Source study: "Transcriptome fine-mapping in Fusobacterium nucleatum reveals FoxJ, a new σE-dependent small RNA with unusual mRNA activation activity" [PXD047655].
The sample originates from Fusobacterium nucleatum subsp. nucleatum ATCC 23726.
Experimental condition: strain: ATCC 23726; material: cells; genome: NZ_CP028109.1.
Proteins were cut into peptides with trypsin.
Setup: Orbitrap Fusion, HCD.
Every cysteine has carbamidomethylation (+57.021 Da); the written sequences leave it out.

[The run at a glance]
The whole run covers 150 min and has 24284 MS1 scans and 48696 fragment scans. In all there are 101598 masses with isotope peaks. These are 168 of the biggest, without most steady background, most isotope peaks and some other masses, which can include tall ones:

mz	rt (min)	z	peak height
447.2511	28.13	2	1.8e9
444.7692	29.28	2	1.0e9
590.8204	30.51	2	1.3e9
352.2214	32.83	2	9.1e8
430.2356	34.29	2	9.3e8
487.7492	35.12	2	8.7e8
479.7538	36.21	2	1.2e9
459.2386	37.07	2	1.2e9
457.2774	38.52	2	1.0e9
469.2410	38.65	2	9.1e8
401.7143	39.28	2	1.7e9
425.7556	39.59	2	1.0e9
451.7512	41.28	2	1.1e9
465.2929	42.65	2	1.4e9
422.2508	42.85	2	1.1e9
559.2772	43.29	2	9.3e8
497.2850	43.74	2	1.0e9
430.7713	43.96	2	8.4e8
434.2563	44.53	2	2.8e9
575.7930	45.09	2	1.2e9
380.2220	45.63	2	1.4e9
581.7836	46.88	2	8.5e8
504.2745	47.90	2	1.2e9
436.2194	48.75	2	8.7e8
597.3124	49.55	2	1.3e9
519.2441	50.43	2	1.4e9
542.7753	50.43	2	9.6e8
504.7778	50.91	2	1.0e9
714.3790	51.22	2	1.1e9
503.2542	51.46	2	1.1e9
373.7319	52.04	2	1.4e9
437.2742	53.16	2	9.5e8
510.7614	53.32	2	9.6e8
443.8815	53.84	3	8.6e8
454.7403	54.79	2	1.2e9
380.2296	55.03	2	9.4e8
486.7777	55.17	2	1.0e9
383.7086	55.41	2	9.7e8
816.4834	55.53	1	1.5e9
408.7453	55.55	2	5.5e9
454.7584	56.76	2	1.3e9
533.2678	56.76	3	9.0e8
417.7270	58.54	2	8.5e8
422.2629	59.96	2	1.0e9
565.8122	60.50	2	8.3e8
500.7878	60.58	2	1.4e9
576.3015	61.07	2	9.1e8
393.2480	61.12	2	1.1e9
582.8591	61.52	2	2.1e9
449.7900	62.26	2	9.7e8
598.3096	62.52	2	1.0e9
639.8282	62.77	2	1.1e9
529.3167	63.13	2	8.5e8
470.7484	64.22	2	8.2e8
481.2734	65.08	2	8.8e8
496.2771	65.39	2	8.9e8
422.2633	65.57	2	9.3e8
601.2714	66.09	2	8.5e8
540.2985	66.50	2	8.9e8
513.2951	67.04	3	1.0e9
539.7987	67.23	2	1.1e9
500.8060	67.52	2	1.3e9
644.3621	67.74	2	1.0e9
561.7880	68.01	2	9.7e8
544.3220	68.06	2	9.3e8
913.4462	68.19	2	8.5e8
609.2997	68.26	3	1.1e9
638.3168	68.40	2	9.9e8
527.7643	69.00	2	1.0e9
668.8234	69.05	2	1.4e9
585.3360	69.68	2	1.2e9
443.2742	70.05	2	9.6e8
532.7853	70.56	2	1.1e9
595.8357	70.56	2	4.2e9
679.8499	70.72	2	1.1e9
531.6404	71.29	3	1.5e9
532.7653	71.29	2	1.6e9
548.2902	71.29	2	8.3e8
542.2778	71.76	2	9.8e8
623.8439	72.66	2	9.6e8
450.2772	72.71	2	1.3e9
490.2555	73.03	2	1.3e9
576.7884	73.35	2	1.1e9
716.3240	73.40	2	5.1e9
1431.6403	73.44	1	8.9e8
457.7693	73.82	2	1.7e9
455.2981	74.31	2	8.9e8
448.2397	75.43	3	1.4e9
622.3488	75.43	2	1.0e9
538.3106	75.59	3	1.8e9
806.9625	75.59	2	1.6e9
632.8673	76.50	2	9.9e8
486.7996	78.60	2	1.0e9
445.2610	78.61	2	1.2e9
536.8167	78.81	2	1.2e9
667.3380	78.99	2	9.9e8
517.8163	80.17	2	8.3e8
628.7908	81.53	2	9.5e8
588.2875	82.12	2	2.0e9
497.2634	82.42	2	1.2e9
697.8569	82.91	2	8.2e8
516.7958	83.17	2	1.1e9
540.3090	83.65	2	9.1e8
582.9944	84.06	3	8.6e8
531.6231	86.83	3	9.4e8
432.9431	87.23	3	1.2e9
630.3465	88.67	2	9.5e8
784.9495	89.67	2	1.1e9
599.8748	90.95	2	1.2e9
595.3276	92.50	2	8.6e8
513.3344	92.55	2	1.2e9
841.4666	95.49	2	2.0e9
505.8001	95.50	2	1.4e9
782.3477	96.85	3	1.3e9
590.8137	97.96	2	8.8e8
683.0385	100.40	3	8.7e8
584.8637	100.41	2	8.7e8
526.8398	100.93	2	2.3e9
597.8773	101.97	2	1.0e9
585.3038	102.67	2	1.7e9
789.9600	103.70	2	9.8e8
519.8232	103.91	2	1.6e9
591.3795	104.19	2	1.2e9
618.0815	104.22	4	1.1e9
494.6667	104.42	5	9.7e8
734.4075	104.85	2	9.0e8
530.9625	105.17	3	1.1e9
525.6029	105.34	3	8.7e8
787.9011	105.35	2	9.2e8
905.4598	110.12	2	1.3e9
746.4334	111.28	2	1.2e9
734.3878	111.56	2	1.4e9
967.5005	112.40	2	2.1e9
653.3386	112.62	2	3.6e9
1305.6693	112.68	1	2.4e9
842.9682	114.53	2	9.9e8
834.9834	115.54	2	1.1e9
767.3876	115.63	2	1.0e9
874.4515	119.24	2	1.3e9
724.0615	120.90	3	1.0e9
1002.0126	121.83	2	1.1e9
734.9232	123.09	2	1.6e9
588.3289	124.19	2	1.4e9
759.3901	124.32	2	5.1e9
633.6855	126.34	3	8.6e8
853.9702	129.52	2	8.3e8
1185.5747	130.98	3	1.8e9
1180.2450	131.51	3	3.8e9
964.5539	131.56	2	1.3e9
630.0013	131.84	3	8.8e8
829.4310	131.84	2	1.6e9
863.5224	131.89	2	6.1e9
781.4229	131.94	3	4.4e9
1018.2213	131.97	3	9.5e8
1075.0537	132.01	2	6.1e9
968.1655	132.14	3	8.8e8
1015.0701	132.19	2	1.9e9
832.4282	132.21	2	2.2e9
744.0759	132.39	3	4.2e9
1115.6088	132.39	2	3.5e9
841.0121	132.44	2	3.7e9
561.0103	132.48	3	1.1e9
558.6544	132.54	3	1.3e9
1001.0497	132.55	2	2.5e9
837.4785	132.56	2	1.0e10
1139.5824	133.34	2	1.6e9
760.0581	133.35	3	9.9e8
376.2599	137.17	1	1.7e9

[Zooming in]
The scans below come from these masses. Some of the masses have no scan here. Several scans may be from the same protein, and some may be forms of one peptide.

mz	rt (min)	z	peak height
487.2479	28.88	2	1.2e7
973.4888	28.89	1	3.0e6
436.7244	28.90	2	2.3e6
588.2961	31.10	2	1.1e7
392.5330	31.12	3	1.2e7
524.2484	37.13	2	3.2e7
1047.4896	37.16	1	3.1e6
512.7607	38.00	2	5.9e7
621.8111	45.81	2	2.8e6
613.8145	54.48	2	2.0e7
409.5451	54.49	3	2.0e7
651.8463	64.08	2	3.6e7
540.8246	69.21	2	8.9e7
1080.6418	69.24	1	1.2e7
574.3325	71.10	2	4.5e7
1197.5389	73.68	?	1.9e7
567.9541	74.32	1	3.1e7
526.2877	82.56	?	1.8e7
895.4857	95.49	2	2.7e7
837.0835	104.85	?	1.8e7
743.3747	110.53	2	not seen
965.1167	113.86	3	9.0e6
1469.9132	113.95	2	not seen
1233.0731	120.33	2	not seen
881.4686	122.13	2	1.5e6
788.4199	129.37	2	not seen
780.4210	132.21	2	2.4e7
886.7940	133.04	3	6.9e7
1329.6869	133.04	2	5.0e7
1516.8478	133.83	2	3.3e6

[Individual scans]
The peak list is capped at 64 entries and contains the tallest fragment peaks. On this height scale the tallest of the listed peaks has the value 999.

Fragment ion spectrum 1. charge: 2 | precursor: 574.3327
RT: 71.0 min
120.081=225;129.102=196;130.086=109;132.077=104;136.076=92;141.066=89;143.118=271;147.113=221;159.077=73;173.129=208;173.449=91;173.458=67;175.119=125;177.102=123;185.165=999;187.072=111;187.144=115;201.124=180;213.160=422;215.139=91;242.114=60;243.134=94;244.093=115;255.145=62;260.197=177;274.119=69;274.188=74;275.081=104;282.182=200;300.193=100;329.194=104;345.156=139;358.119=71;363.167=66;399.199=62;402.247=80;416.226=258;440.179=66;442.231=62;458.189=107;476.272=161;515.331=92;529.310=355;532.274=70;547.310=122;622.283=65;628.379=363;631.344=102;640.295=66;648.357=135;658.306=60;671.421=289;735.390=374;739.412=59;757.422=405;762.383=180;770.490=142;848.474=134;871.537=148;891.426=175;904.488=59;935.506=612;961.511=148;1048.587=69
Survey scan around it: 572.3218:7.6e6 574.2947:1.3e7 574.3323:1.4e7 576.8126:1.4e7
Peptide: VLSLSTASEIK
P(correct): 0.99
Source protein: Phosphoenolpyruvate-protein phosphotransferase (ptsP, D5RFR8)
Peak annotations:
ion	m/z
y1	147.113
y2	260.197
y4	476.272
y5	547.310
y6	648.357
y7	735.390
y8	848.474
y9	935.506
y10	1048.587
b2	213.160
b3	300.193
y1-H2O	129.102
y1-NH3	130.086
y8-NH3 2+	416.226
b3-H2O	282.182
a2	185.165
Looks chimeric with: ADGFEVISGPR (2+), giving y1 175.119, b2 187.072, b3 244.093, y3 329.194, y5 529.310, y6 628.379, y7 757.422, y8 904.488, y9 961.511

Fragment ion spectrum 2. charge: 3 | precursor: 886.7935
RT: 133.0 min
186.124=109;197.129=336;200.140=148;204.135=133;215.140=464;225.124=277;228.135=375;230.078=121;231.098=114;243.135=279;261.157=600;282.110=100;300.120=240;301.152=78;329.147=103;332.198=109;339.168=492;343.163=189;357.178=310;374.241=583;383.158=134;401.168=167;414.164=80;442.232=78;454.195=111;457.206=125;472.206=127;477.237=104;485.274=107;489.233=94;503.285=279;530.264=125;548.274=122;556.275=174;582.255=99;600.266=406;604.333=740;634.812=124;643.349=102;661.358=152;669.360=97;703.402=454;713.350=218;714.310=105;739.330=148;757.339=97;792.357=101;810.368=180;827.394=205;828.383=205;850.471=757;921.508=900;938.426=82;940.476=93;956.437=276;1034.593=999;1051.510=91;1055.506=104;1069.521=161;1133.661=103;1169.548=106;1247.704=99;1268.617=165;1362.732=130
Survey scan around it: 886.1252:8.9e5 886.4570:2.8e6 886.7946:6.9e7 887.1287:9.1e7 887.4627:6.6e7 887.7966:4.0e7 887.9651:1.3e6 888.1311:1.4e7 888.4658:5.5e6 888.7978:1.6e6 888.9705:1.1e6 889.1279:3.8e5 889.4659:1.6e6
Peptide: ELNPSDTAQINLDNVLAFVTEIGGK
P(correct): 0.99
Source protein: Phosphoenolpyruvate-protein phosphotransferase (ptsP, D5RFR8)
Peak annotations:
ion	m/z
y2	204.135
y3	261.157
y4	374.241
y5	503.285
y6	604.333
y7	703.402
y8	850.471
y9	921.508
y10	1034.593
y11	1133.661
y12	1247.704
y13	1362.732
b2	243.135
b3	357.178
b7	757.339
b8	828.383
b9	956.437
b10	1069.521
y2-H2O	186.124
y5-H2O	485.274
b2-H2O	225.124
b3-H2O	339.168
b7-H2O	739.330
b8-H2O	810.368
b9-H2O	938.426
b10-H2O	1051.510
a2	215.140
LN-CO internal	200.140
LN internal	228.135
DN internal	230.078
TE internal	231.098
PSD-H2O internal	282.110
PSD internal	300.120
TAQ internal	301.152
DNV internal	329.147
LAF internal	332.198
NLD internal	343.163
PSDT internal	401.168
NPSD internal	414.164
LDNV internal	442.232
NLDN internal	457.206
PSDTA internal	472.206
FVTE internal	477.237
PSDTAQ internal	600.266

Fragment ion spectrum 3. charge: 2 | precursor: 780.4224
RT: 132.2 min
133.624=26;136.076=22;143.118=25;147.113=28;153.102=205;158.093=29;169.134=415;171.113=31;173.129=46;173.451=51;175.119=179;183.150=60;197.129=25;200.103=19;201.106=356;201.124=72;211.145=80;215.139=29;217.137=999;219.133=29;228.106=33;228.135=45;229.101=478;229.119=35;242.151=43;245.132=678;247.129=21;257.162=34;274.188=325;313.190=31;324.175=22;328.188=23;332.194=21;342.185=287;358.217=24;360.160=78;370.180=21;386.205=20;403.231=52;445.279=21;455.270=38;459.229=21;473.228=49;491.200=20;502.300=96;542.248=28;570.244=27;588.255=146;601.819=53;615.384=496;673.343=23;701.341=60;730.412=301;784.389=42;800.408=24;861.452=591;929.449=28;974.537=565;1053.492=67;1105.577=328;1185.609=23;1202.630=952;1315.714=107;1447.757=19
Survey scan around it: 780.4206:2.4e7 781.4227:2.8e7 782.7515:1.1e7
Peptide: IMLPMIMDIVEVR
P(correct): 0.99
Source protein: Phosphoenolpyruvate-protein phosphotransferase (ptsP, D5RFR8)
Peak annotations:
ion	m/z
y1	175.119
y2	274.188
y3	403.231
y4	502.300
y5	615.384
y6	730.412
y7	861.452
y8	974.537
y9	1105.577
y10	1202.630
y10 2+	601.819
y11	1315.714
b2	245.132
b3	358.217
b4	455.270
y1-NH3	158.093
y2-NH3	257.162
y3-NH3	386.205
y10-NH3	1185.609
a2	217.137
LP-CO internal	183.150
PM-CO internal	201.106
DI-CO internal	201.124
LP internal	211.145
PM internal	229.101
DI internal	229.119
DIV internal	328.188
MLP internal	342.185
IMD internal	360.160
MDIV internal	459.229
MLPM internal	473.228
MIMD internal	491.200
PMIMD internal	588.255
PMIMDI internal	701.341

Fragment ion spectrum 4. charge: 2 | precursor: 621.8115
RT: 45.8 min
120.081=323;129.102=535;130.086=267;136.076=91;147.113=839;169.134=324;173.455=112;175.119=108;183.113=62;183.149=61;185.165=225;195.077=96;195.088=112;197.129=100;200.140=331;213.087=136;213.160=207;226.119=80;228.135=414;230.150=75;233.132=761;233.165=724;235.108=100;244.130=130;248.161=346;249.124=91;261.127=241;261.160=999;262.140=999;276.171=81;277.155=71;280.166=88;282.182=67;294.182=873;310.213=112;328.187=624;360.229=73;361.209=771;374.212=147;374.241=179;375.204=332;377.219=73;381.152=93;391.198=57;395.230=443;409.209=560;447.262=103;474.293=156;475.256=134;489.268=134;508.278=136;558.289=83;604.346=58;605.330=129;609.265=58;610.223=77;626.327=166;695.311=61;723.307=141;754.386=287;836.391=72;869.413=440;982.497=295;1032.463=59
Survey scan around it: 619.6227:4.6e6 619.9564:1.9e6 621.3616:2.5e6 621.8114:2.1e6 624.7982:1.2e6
Peptide: M(+15.99)LIDGAHDGGIK
P(correct): 0.99
Source protein: Phosphoenolpyruvate-protein phosphotransferase (ptsP, D5RFR8)
Peak annotations:
ion	m/z
y1	147.113
y4	374.241
y5	489.268
y6	626.327
y8	754.386
y9	869.413
y10	982.497
b2	261.127
b3	374.212
y1-H2O	129.102
y1-NH3	130.086
b2-CH4SO	197.129
b3-CH4SO	310.213
a2	233.132
GGI internal	228.135
DGAH internal	381.152

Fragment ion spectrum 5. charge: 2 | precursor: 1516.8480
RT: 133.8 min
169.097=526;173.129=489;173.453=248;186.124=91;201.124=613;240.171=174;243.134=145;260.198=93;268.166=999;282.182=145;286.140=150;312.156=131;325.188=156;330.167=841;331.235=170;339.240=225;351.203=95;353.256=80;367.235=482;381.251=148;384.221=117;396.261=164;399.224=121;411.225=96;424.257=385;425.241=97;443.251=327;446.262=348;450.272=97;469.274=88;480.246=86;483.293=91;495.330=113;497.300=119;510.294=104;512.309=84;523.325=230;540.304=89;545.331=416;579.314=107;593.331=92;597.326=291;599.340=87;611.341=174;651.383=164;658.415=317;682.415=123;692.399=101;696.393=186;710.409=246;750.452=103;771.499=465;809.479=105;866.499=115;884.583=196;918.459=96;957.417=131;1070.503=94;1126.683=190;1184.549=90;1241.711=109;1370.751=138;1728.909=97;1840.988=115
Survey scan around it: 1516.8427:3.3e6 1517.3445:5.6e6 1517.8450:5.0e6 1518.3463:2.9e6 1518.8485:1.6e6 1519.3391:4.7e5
Peptide: SLELPAVVGVGAVLDELEDNQILIVDALK
P(correct): 0.70
Other possibilities: SLELPAVVGVGAVLDELEDNQILIVDAIK (prob. 0.25)
I/L variants: identical fragment masses.
Source protein: Phosphoenolpyruvate-protein phosphotransferase (ptsP, D5RFR8)
Peak annotations under the best match:
ion	m/z
y2	260.198
y3	331.235
y4	446.262
y5	545.331
y6	658.415
y7	771.499
y8	884.583
y10	1126.683
y11	1241.711
y12	1370.751
y16	1840.988
b2	201.124
b3	330.167
b4	443.251
b5	540.304
b6	611.341
b7	710.409
b8	809.479
b9	866.499
b3-H2O	312.156
b4-H2O	425.241
b6-H2O	593.331
b7-H2O	692.399
a2	173.129
a5	512.309
a7	682.415
PA internal	169.097
LE internal	243.134
PAV internal	268.166
LPA internal	282.182
VDA internal	286.140
PAVV internal	367.235
LPAV internal	381.251
AVLD internal	399.224
ELPA internal	411.225
PAVVG internal	424.257
PAVVGV internal	523.325

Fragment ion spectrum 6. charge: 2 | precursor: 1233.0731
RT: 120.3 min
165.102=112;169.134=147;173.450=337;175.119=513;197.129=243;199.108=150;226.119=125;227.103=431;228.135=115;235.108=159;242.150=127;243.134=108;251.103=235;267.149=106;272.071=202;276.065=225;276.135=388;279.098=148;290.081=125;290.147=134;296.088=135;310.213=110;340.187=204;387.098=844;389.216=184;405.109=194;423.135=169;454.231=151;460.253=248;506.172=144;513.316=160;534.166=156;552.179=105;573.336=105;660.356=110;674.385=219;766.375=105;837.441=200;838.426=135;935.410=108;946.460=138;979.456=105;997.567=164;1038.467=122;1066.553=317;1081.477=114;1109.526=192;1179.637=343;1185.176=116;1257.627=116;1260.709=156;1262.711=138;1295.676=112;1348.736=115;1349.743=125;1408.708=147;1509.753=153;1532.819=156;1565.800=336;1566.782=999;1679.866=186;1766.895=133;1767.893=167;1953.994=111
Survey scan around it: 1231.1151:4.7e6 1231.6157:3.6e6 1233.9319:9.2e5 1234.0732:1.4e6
Peptide: ECDFFSIGTNDLTQYTLAVDR
P(correct): 0.99
Source protein: Phosphoenolpyruvate-protein phosphotransferase (ptsP, D5RFR8)
Peak annotations:
ion	m/z
y1	175.119
y2	290.147
y3	389.216
y4	460.253
y5	573.336
y6	674.385
y7	837.441
y9	1066.553
y10	1179.637
y12	1408.708
y13	1509.753
y14	1566.782
y15	1679.866
y16	1766.895
b2	290.081
b3	405.109
b4	552.179
b2-H2O	272.071
b3-H2O	387.098
b4-H2O	534.166
FS internal	235.108
CD internal	276.065
CDF internal	423.135
y16 M+1	1767.893

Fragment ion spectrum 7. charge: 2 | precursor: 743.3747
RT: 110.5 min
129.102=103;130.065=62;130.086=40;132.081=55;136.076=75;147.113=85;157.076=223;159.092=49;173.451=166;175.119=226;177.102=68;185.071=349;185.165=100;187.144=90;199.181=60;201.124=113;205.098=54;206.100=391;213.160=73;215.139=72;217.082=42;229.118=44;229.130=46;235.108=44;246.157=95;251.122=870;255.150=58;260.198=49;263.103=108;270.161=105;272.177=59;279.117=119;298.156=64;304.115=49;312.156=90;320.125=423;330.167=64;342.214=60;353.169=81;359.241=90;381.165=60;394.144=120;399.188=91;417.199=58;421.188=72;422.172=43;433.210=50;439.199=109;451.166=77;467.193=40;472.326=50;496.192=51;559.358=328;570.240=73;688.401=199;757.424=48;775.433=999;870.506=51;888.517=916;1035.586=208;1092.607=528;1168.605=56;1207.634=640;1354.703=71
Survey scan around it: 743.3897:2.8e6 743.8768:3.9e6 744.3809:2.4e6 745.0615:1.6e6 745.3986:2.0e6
Peptide: MFDGFLSESIIAR
P(correct): 0.99
Source protein: tRNA (guanine-N(1)-)-methyltransferase (trmD, Q8R5Y4)
Peak annotations:
ion	m/z
y1	175.119
y2	246.157
y3	359.241
y4	472.326
y5	559.358
y6	688.401
y7	775.433
y8	888.517
y9	1035.586
y10	1092.607
y11	1207.634
y12	1354.703
b2	279.117
b3	394.144
b4	451.166
y2-NH3	229.130
y3-NH3	342.214
y7-H2O	757.424
y8-H2O	870.506
a2	251.122
GF-CO internal	177.102
LS internal	201.124
GF internal	205.098
SE internal	217.082
FD-CO internal	235.108
FD internal	263.103
SES internal	304.115
LSE-H2O internal	312.156
FDG internal	320.125
LSE internal	330.167
LSES internal	417.199
DGFL internal	433.210
FDGF internal	467.193

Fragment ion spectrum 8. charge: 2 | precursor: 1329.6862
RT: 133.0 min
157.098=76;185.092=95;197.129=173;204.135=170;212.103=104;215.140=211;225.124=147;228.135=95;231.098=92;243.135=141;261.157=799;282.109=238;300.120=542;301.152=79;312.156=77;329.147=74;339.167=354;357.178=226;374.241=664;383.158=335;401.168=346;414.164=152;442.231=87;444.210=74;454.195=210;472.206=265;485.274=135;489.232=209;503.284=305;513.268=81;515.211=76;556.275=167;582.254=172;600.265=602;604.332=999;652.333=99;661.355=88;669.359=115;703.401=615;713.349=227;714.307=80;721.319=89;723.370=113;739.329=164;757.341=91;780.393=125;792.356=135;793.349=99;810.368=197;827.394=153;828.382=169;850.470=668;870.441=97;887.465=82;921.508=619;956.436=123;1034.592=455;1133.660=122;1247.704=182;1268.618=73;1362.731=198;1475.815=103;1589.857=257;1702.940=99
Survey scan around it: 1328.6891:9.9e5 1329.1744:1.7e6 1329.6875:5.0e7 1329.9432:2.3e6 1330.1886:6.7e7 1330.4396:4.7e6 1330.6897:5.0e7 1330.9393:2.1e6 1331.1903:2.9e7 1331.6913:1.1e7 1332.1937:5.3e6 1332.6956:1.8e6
The same neutral mass as scan 2, in a different charge state and at about the same time. The peaks in common include scan 2's y6, y7, y8, y9, y10, y11, y12 and y13.
Peptide: ELNPSDTAQINLDNVLAFVTEIGGK
P(correct): 0.99
Source protein: Phosphoenolpyruvate-protein phosphotransferase (ptsP, D5RFR8)
Peak annotations:
ion	m/z
y2	204.135
y3	261.157
y4	374.241
y5	503.284
y6	604.332
y7	703.401
y8	850.470
y9	921.508
y10	1034.592
y11	1133.660
y12	1247.704
y13	1362.731
y14	1475.815
y15	1589.857
y16	1702.940
b2	243.135
b3	357.178
b7	757.341
b8	828.382
b9	956.436
y5-H2O	485.274
b2-H2O	225.124
b3-H2O	339.167
b7-H2O	739.329
b8-H2O	810.368
a2	215.140
PS-CO internal	157.098
PS internal	185.092
NP internal	212.103
LN internal	228.135
TE internal	231.098
PSD-H2O internal	282.109
PSD internal	300.120
TAQ internal	301.152
DNV internal	329.147
PSDT internal	401.168
NPSD internal	414.164
LDNV internal	442.231
PSDTA internal	472.206
PSDTAQ internal	600.265

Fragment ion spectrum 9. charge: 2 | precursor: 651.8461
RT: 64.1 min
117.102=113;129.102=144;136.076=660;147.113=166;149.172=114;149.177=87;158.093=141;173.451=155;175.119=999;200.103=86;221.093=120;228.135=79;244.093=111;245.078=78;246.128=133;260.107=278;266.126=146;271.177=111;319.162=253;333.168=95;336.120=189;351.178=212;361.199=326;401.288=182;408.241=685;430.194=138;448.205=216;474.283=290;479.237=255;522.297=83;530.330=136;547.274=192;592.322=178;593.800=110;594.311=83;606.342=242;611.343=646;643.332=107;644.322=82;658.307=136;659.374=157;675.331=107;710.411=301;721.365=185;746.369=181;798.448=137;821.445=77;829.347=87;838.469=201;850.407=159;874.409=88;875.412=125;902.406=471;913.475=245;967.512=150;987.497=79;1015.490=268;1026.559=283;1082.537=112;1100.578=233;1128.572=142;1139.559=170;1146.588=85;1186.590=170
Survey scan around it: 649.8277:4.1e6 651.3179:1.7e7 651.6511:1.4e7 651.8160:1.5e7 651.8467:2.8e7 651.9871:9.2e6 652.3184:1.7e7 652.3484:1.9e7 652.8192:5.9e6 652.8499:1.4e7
Peptide: VCLDREEILR
P(correct): 0.99
Source protein: Phosphoenolpyruvate-protein phosphotransferase (ptsP, D5RFR8)
Peak annotations:
ion	m/z
y1	175.119
y3	401.288
y4	530.330
y5	659.374
y6 2+	408.241
y8 2+	522.297
b2	260.107
b5	644.322
b7	902.406
b8	1015.490
b9	1128.572
y1-NH3	158.093
y2-NH3	271.177
y6-NH3	798.448
y7-NH3	913.475
y8-NH3	1026.559
y9-NH3	1186.590
y9-NH3 2+	593.800
a7	874.409
a8	987.497
a9	1100.578
prec-NH3 2+	643.332
Looks chimeric with: NVHQLEELNEAQVEGDK (3+), giving y1 147.113, y3 319.162, b3 351.178, y4 448.205, b4 479.237, y5 547.274, b5 592.322, y6 675.331, b6 721.365, y7 746.369, b7 850.407, y8 875.412

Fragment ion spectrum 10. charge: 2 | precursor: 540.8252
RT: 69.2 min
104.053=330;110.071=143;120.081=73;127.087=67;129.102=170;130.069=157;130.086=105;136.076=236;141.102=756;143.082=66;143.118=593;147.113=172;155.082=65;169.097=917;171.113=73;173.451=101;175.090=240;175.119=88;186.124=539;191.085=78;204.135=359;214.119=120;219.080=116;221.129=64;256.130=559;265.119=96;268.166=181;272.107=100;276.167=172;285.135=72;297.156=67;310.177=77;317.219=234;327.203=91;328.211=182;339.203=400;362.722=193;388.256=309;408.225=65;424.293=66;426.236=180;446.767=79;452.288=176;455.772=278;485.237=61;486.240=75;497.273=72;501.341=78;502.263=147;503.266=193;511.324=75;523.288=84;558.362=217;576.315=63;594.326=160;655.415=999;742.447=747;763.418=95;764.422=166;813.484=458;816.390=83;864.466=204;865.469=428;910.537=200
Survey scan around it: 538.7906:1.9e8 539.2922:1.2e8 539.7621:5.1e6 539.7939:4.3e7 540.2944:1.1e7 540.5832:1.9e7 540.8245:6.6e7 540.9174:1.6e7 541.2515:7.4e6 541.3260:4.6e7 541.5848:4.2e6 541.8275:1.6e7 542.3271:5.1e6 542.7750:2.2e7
Peptide: GIPASPGIAIGK
P(correct): 0.99
Source protein: Phosphoenolpyruvate-protein phosphotransferase (ptsP, D5RFR8)
Peak annotations:
ion	m/z
y1	147.113
y2	204.135
y3	317.219
y4	388.256
y5	501.341
y6	558.362
y7	655.415
y7 2+	328.211
y8	742.447
y9	813.484
y10	910.537
y10 2+	455.772
b2	171.113
b3	268.166
b4	339.203
b5	426.236
b6	523.288
y1-H2O	129.102
y1-NH3	130.086
y2-H2O	186.124
y8-H2O 2+	362.722
y10-H2O 2+	446.767
b5-H2O	408.225
a2	143.118
PG-CO internal	127.087
PA-CO internal	141.102
PG internal	155.082
PA internal	169.097
PAS internal	256.130
PGIAI internal	452.288

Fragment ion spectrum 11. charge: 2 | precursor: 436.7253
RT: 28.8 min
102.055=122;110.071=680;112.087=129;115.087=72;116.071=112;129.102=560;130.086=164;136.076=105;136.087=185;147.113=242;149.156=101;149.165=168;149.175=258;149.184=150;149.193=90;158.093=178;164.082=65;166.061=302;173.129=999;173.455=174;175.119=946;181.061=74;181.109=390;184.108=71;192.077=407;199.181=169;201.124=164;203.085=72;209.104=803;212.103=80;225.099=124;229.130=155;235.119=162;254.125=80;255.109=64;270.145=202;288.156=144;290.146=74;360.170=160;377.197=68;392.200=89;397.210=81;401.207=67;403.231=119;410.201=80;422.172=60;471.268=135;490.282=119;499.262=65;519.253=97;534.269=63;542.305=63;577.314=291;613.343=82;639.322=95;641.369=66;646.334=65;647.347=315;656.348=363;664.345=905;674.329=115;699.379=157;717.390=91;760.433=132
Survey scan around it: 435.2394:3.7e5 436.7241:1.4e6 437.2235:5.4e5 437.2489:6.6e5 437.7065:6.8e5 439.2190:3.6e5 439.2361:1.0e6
Peptide: AHSSIMAR
P(correct): 0.99
Source protein: Phosphoenolpyruvate-protein phosphotransferase (ptsP, D5RFR8)
Peak annotations:
ion	m/z
y1	175.119
y3	377.197
y4	490.282
y5	577.314
y6	664.345
y7 2+	401.207
b2	209.104
y1-NH3	158.093
y2-NH3	229.130
y3-NH3	360.170
y6-H2O	646.334
y7-H2O 2+	392.200
a2	181.109
SSI-H2O internal	270.145
SSI internal	288.156
Imm-H	110.071
Imm-R-NH3	112.087

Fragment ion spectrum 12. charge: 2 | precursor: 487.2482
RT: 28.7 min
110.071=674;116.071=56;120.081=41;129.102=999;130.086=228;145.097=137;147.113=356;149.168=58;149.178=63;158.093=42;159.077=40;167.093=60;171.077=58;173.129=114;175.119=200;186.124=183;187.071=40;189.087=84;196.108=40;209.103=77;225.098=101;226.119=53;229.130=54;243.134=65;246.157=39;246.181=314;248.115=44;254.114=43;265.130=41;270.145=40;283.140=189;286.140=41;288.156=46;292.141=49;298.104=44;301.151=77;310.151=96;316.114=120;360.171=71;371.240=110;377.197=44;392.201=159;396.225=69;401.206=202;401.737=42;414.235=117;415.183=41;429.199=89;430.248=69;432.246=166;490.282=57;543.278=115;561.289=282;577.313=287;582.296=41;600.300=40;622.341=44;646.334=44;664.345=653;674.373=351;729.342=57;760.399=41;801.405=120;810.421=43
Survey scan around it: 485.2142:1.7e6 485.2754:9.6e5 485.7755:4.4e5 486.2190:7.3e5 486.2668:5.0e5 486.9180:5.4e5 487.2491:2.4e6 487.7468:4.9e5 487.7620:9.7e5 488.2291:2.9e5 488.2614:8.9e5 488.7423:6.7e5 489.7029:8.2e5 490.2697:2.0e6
Against scan 11, the neutral mass is about 101.05 Da heavier. The two peak together, so the shorter may have broken off the longer in the ion source. The peaks in common include that scan's y1, y3, y4, y5, y6 and y7 2+. Shifted by that mass: scan 11's b2 to 310.151 (b3 here).
Peptide: TAHSSIMAR
P(correct): 0.99
Source protein: Phosphoenolpyruvate-protein phosphotransferase (ptsP, D5RFR8)
Peak annotations:
ion	m/z
y1	175.119
y2	246.157
y3	377.197
y4	490.282
y5	577.313
y6	664.345
y7	801.405
y7 2+	401.206
b3	310.151
y1-NH3	158.093
y2-NH3	229.130
y3-NH3	360.171
y6-H2O	646.334
y7-H2O 2+	392.201
b3-H2O	292.141
a2	145.097
SSI-H2O internal	270.145
SSI internal	288.156
Imm-H	110.071
Looks chimeric with: DGKIEGEVK (2+), giving y1 147.113, y2 246.181, b3 301.151, b4 414.235, y4 432.246, b5 543.278, y5 561.289, b6 600.300, y6 674.373, b7 729.342

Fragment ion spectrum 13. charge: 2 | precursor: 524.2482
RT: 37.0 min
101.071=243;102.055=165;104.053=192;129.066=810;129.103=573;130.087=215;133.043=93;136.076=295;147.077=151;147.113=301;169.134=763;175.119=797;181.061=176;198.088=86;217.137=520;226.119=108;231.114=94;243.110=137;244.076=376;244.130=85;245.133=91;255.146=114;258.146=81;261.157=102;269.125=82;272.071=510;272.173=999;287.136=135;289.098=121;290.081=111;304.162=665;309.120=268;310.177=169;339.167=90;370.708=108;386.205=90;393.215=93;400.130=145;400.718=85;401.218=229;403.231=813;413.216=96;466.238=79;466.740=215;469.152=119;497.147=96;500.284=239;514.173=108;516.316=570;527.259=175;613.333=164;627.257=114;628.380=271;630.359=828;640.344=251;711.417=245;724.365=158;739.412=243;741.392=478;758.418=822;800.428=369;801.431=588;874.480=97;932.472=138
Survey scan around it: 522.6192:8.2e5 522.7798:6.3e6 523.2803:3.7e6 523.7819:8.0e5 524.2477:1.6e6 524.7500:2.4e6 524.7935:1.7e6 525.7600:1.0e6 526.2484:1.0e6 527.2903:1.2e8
Peptide: ECQNLVER
P(correct): 0.99
Source protein: Phosphoenolpyruvate-protein phosphotransferase (ptsP, D5RFR8)
Peak annotations:
ion	m/z
y1	175.119
y2	304.162
y3	403.231
y4	516.316
y5	630.359
y6	758.418
b2	290.081
y2-NH3	287.136
y3-NH3	386.205
y5-NH3	613.333
y6-NH3	741.392
y6-H2O 2+	370.708
b2-H2O	272.071
b3-H2O	400.130
b4-H2O	514.173
b5-H2O	627.257
a1	102.055
Imm-Q	101.071
Imm-C(cam)	133.043
Looks chimeric with: LMGDKVEPR (2+), giving b2 245.133, y2 272.173, y3 401.218, y4 500.284, y5 628.380, y7 800.428

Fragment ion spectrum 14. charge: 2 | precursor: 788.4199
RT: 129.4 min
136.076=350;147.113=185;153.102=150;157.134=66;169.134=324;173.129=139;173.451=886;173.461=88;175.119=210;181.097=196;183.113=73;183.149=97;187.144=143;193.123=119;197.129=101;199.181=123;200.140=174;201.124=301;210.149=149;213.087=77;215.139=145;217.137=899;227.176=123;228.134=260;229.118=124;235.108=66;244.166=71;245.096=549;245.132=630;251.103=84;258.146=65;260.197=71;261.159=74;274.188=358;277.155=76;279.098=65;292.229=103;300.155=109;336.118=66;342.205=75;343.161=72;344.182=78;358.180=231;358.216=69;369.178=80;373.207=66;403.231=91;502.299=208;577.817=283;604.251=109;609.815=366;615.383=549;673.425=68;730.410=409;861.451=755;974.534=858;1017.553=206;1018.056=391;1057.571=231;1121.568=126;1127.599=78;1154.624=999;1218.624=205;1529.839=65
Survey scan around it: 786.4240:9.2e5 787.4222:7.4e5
Compared with scan 3, the neutral mass is about 15.99 Da heavier. Shared peaks include that scan's y1, y2, y3, y4, y5, y6, y7 and y8. Moved by the same mass, divided by the ion's charge: scan 3's y9 to 1121.568, y10 to 1218.624, y10 2+ to 609.815.
Peptide: IMLPM(+15.99)IMDIVEVR
P(correct): 0.99
Source protein: Phosphoenolpyruvate-protein phosphotransferase (ptsP, D5RFR8)
Peak annotations:
ion	m/z
y1	175.119
y2	274.188
y3	403.231
y4	502.299
y5	615.383
y6	730.410
y7	861.451
y8	974.534
y9	1121.568
y10	1218.624
y10 2+	609.815
b2	245.132
b3	358.216
y9-CH4SO	1057.571
y10-CH4SO	1154.624
y10-CH4SO 2+	577.817
a2	217.137
IVE internal	342.205
LPM(+15.99) internal	358.180
PM(+15.99)IMD internal	604.251

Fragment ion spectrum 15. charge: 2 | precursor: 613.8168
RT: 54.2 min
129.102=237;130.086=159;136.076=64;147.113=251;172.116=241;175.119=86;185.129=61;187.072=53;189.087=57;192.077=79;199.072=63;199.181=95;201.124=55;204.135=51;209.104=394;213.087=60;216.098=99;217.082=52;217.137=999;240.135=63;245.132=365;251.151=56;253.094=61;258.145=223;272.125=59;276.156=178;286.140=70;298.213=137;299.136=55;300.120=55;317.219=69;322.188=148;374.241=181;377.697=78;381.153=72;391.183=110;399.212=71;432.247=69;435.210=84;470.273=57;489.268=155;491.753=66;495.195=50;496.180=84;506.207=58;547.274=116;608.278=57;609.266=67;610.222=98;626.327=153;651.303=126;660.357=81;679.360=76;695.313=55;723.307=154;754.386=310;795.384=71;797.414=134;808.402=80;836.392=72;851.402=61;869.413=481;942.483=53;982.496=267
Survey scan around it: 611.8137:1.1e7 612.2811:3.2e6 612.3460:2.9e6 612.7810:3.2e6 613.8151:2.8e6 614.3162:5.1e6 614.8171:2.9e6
Compared with scan 4, the neutral mass is about 15.99 Da lighter. Recurring here: that scan's y1, y4, y5, y6, y8, y9 and y10. Shifted by that mass: scan 4's b2 to 245.132.
Peptide: MLIDGAHDGGIK
P(correct): 0.99
Source protein: Phosphoenolpyruvate-protein phosphotransferase (ptsP, D5RFR8)
Peak annotations:
ion	m/z
y1	147.113
y3	317.219
y4	374.241
y5	489.268
y6	626.327
y8	754.386
y8 2+	377.697
y9	869.413
y9 2+	435.210
y10	982.496
y10 2+	491.753
b2	245.132
y1-H2O	129.102
y1-NH3	130.086
y7-H2O	679.360
y9-H2O	851.402
a2	217.137
AH internal	209.104
HD internal	253.094
IDG internal	286.140
DGAH internal	381.153

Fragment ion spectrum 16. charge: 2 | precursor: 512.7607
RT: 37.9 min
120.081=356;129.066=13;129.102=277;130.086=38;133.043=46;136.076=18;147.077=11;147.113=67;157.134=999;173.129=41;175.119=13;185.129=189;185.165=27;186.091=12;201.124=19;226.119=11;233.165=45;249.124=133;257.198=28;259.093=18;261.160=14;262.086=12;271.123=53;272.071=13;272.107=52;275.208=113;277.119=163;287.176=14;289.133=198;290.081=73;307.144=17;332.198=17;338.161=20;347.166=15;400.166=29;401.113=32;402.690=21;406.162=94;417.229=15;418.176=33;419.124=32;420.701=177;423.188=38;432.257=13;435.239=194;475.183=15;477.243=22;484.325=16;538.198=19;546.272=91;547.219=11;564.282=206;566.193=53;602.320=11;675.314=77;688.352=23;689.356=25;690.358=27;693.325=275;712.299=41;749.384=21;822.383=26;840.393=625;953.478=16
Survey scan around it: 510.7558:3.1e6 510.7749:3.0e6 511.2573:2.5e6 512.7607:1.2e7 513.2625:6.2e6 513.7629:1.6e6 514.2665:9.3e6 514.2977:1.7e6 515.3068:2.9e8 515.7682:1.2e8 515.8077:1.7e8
Peptide: AIFEECKK
P(correct): 0.99
Source protein: Phosphoenolpyruvate-protein phosphotransferase (ptsP, D5RFR8)
Peak annotations:
ion	m/z
y1	147.113
y2	275.208
y3	435.239
y4	564.282
y5	693.325
y5 2+	347.166
y6	840.393
y6 2+	420.701
y7	953.478
y7 2+	477.243
b2	185.129
b3	332.198
y1-H2O	129.102
y1-NH3	130.086
y2-H2O	257.198
y3-H2O	417.229
y4-H2O	546.272
y5-H2O	675.314
y5-H2O 2+	338.161
y6-H2O	822.383
a2	157.134
IF-CO internal	233.165
FE-CO internal	249.124
EE internal	259.093
IF internal	261.160
EC-CO internal	262.086
EC-H2O internal	272.071
FE internal	277.119
CK internal	289.133
EC internal	290.081
ECK-H2O internal	400.166
EEC-H2O internal	401.113
FEE internal	406.162
ECK internal	418.176
EEC internal	419.124
EECK internal	547.219
FEEC internal	566.193
Imm-F	120.081
Imm-C(cam)	133.043

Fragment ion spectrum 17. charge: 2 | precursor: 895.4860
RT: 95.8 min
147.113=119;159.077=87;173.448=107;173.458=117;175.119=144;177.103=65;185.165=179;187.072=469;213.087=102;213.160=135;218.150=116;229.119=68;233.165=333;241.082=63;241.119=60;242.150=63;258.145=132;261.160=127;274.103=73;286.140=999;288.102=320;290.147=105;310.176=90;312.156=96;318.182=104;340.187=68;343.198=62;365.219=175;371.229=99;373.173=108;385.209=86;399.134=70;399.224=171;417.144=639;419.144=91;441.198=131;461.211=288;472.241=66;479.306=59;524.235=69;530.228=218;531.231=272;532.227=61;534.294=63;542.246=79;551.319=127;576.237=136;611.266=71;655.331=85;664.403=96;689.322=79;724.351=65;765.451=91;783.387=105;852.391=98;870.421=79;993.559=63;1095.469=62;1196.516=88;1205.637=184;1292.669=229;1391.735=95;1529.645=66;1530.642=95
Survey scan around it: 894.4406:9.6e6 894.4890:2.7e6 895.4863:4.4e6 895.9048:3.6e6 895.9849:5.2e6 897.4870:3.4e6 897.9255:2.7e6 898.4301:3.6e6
Peptide: GEVIVSPDVETLQIYK
P(correct): 0.99
Source protein: Phosphoenolpyruvate-protein phosphotransferase (ptsP, D5RFR8)
Peak annotations:
ion	m/z
y1	147.113
y2	310.176
y4	551.319
y5	664.403
y6	765.451
y8	993.559
y10	1205.637
y11	1292.669
y12	1391.735
b2	187.072
b3	286.140
b4	399.224
y4-NH3	534.294
a2	159.077
a3	258.145
a4	371.229
PDV internal	312.156
TLQ internal	343.198
PDVE internal	441.198
ETLQ internal	472.241
PDVET internal	542.246
PDVETL internal	655.331

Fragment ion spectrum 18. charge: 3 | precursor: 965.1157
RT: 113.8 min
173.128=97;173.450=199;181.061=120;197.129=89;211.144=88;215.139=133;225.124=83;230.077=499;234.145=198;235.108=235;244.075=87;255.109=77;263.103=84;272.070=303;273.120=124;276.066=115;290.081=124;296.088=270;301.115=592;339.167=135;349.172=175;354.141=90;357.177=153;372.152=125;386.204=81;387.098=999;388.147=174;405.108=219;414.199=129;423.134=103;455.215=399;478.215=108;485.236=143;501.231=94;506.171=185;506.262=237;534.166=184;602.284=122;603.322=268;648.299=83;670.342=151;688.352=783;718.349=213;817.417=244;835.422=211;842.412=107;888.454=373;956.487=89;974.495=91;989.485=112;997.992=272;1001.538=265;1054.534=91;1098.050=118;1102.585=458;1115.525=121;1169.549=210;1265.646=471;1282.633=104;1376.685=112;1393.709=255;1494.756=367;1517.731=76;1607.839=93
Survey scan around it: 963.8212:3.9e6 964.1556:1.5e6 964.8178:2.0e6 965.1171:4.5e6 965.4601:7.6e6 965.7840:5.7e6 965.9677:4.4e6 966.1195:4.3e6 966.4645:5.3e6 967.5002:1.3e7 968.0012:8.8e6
Compared with scan 6, the neutral mass is about 428.19 Da heavier. Shared peaks include scan 6's b2 and b3. Shifted by that mass: that scan's y1 to 603.322 (y5 here), y2 to 718.349 (y6 here), y3 to 817.417 (y7 here), y4 to 888.454 (y8 here), y5 to 1001.538 (y9 here).
Peptide: ECDFFSIGTNDLTQYTLAVDRGNEK
P(correct): 0.99
Source protein: Phosphoenolpyruvate-protein phosphotransferase (ptsP, D5RFR8)
Peak annotations:
ion	m/z
y5	603.322
y6	718.349
y7	817.417
y8	888.454
y9	1001.538
y10	1102.585
y11	1265.646
y12	1393.709
y13	1494.756
y14	1607.839
y18 2+	997.992
y19 2+	1054.534
y20 2+	1098.050
b2	290.081
b3	405.108
y12-NH3	1376.685
y12-H2O 2+	688.352
y18-NH3 2+	989.485
b2-H2O	272.070
b3-H2O	387.098
b4-H2O	534.166
LT-H2O internal	197.129
LT internal	215.139
FS internal	235.108
GTN-H2O internal	255.109
DF internal	263.103
GTN internal	273.120
CD internal	276.066
IGTN internal	386.204
GTND internal	388.147
CDF internal	423.134
LTQY internal	506.262
Looks chimeric with: DGGAIAYLGNYFPLEDSK (2+), giving b3 230.077, y2 234.145, b4 301.115, y3 349.172, b5 414.199, y4 478.215, b6 485.236, b7 648.299, y7 835.422, y10 1169.549, y11 1282.633

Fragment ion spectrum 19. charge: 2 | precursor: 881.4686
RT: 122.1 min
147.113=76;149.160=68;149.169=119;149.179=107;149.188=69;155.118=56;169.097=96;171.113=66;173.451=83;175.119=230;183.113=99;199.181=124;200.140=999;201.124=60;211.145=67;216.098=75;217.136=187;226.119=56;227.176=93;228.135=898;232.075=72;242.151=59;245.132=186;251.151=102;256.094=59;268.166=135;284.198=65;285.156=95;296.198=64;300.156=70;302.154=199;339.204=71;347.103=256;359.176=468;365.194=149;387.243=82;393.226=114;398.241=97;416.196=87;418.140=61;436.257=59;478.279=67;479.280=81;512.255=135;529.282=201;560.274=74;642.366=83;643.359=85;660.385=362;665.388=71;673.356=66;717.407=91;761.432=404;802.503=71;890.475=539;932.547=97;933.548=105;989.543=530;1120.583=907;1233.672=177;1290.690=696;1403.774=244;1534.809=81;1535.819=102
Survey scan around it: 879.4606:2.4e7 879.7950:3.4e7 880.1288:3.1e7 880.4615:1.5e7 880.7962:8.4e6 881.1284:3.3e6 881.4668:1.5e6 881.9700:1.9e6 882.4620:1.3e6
Peptide: NIMLGIMVETPAVAFR
P(correct): 0.90
Source protein: Phosphoenolpyruvate-protein phosphotransferase (ptsP, D5RFR8)
Peak annotations:
ion	m/z
y1	175.119
y3	393.226
y6	660.385
y7	761.432
y8	890.475
y9	989.543
y10	1120.583
y11	1233.672
y12	1290.690
y13	1403.774
y14	1534.809
b2	228.135
b3	359.176
b5	529.282
b6	642.366
y6-NH3	643.359
b5-NH3	512.255
a2	200.140
PA internal	169.097
LG internal	171.113
IM-CO internal	217.136
AVA internal	242.151
IM internal	245.132
PAV internal	268.166
LGI internal	284.198
MLG internal	302.154
PAVA internal	339.204
y14 M+1	1535.819

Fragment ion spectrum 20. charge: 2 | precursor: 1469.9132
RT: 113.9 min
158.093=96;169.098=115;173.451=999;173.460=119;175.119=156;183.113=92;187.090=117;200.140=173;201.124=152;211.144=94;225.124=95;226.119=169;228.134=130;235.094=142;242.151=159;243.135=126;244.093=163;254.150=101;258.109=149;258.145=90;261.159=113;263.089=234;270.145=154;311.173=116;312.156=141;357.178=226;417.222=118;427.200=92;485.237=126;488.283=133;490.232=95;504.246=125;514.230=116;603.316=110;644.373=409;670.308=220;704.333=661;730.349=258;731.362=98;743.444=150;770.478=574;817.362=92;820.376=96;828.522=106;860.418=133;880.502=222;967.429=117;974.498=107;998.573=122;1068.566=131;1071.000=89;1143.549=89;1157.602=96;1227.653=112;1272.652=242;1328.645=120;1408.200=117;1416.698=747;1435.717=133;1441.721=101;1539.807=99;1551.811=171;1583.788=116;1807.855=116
Peptide: no peptide assigned

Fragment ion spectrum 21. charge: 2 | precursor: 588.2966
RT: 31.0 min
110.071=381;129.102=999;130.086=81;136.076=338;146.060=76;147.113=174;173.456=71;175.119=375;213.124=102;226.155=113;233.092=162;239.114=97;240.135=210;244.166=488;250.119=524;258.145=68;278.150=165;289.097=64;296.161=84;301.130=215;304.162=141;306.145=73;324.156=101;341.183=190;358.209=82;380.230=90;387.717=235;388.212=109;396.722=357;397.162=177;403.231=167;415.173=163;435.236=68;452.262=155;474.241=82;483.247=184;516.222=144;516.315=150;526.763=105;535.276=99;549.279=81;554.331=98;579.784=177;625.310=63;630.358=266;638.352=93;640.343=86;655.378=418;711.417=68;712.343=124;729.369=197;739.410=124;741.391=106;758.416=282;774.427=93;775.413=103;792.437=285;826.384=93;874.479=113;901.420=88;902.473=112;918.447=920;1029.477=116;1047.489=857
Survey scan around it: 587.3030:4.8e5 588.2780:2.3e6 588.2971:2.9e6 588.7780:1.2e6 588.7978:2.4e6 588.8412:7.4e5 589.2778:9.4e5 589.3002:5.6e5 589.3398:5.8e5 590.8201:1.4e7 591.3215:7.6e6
Relative to scan 13, this peptide measures about 128.10 Da heavier. The peaks in common include that scan's y1, y2, y3, y4, y5 and y6.
Peptide: KECQNLVER
P(correct): 0.99
Source protein: Phosphoenolpyruvate-protein phosphotransferase (ptsP, D5RFR8)
Peak annotations:
ion	m/z
y1	175.119
y2	304.162
y3	403.231
y4	516.315
y5	630.358
y6	758.416
y7	918.447
y8	1047.489
b2	258.145
y6-NH3	741.391
y7-NH3	901.420
y8-H2O	1029.477
b2-H2O	240.135
prec-NH3 2+	579.784
CQNL internal	516.222

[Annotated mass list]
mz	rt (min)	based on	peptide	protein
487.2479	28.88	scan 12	TAHSSIMAR	ptsP
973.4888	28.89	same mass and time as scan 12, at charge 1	TAHSSIMAR	ptsP
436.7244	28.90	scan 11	AHSSIMAR	ptsP
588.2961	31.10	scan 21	KECQNLVER	ptsP
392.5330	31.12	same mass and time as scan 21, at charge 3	KECQNLVER	ptsP
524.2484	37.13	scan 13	ECQNLVER	ptsP
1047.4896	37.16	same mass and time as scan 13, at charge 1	ECQNLVER	ptsP
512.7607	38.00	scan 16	AIFEECKK	ptsP
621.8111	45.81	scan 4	M(+15.99)LIDGAHDGGIK	ptsP
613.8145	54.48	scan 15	MLIDGAHDGGIK	ptsP
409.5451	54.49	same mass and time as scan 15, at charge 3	MLIDGAHDGGIK	ptsP
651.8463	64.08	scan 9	VCLDREEILR	ptsP
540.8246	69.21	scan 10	GIPASPGIAIGK	ptsP
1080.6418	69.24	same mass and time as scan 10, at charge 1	GIPASPGIAIGK	ptsP
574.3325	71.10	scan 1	VLSLSTASEIK	ptsP
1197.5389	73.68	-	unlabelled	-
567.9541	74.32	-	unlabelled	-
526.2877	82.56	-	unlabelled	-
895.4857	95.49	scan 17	GEVIVSPDVETLQIYK	ptsP
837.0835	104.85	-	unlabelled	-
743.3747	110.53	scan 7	MFDGFLSESIIAR	trmD
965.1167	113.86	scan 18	ECDFFSIGTNDLTQYTLAVDRGNEK	ptsP
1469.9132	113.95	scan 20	unlabelled	-
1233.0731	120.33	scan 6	ECDFFSIGTNDLTQYTLAVDR	ptsP
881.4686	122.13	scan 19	NIMLGIMVETPAVAFR	ptsP
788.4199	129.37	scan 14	IMLPM(+15.99)IMDIVEVR	ptsP
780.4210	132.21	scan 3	IMLPMIMDIVEVR	ptsP
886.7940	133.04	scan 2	ELNPSDTAQINLDNVLAFVTEIGGK	ptsP
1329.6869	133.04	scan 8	ELNPSDTAQINLDNVLAFVTEIGGK	ptsP
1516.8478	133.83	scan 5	SLELPAVVGVGAVLDELEDNQILIVDALK (I or L uncertain)	ptsP

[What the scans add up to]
- Scans 1, 2, 3, 4, 5, 6, 8, 9, 10, 11, 12, 13, 14, 15, 16, 17, 18, 19 and 21: 16 peptides of Phosphoenolpyruvate-protein phosphotransferase (ptsP, D5RFR8). These scans cover residues 9-20, 165-243, 365-374, 391-403, 407-414, 426-441, 448-472, 490-501 and 546-565 of its 575 residues.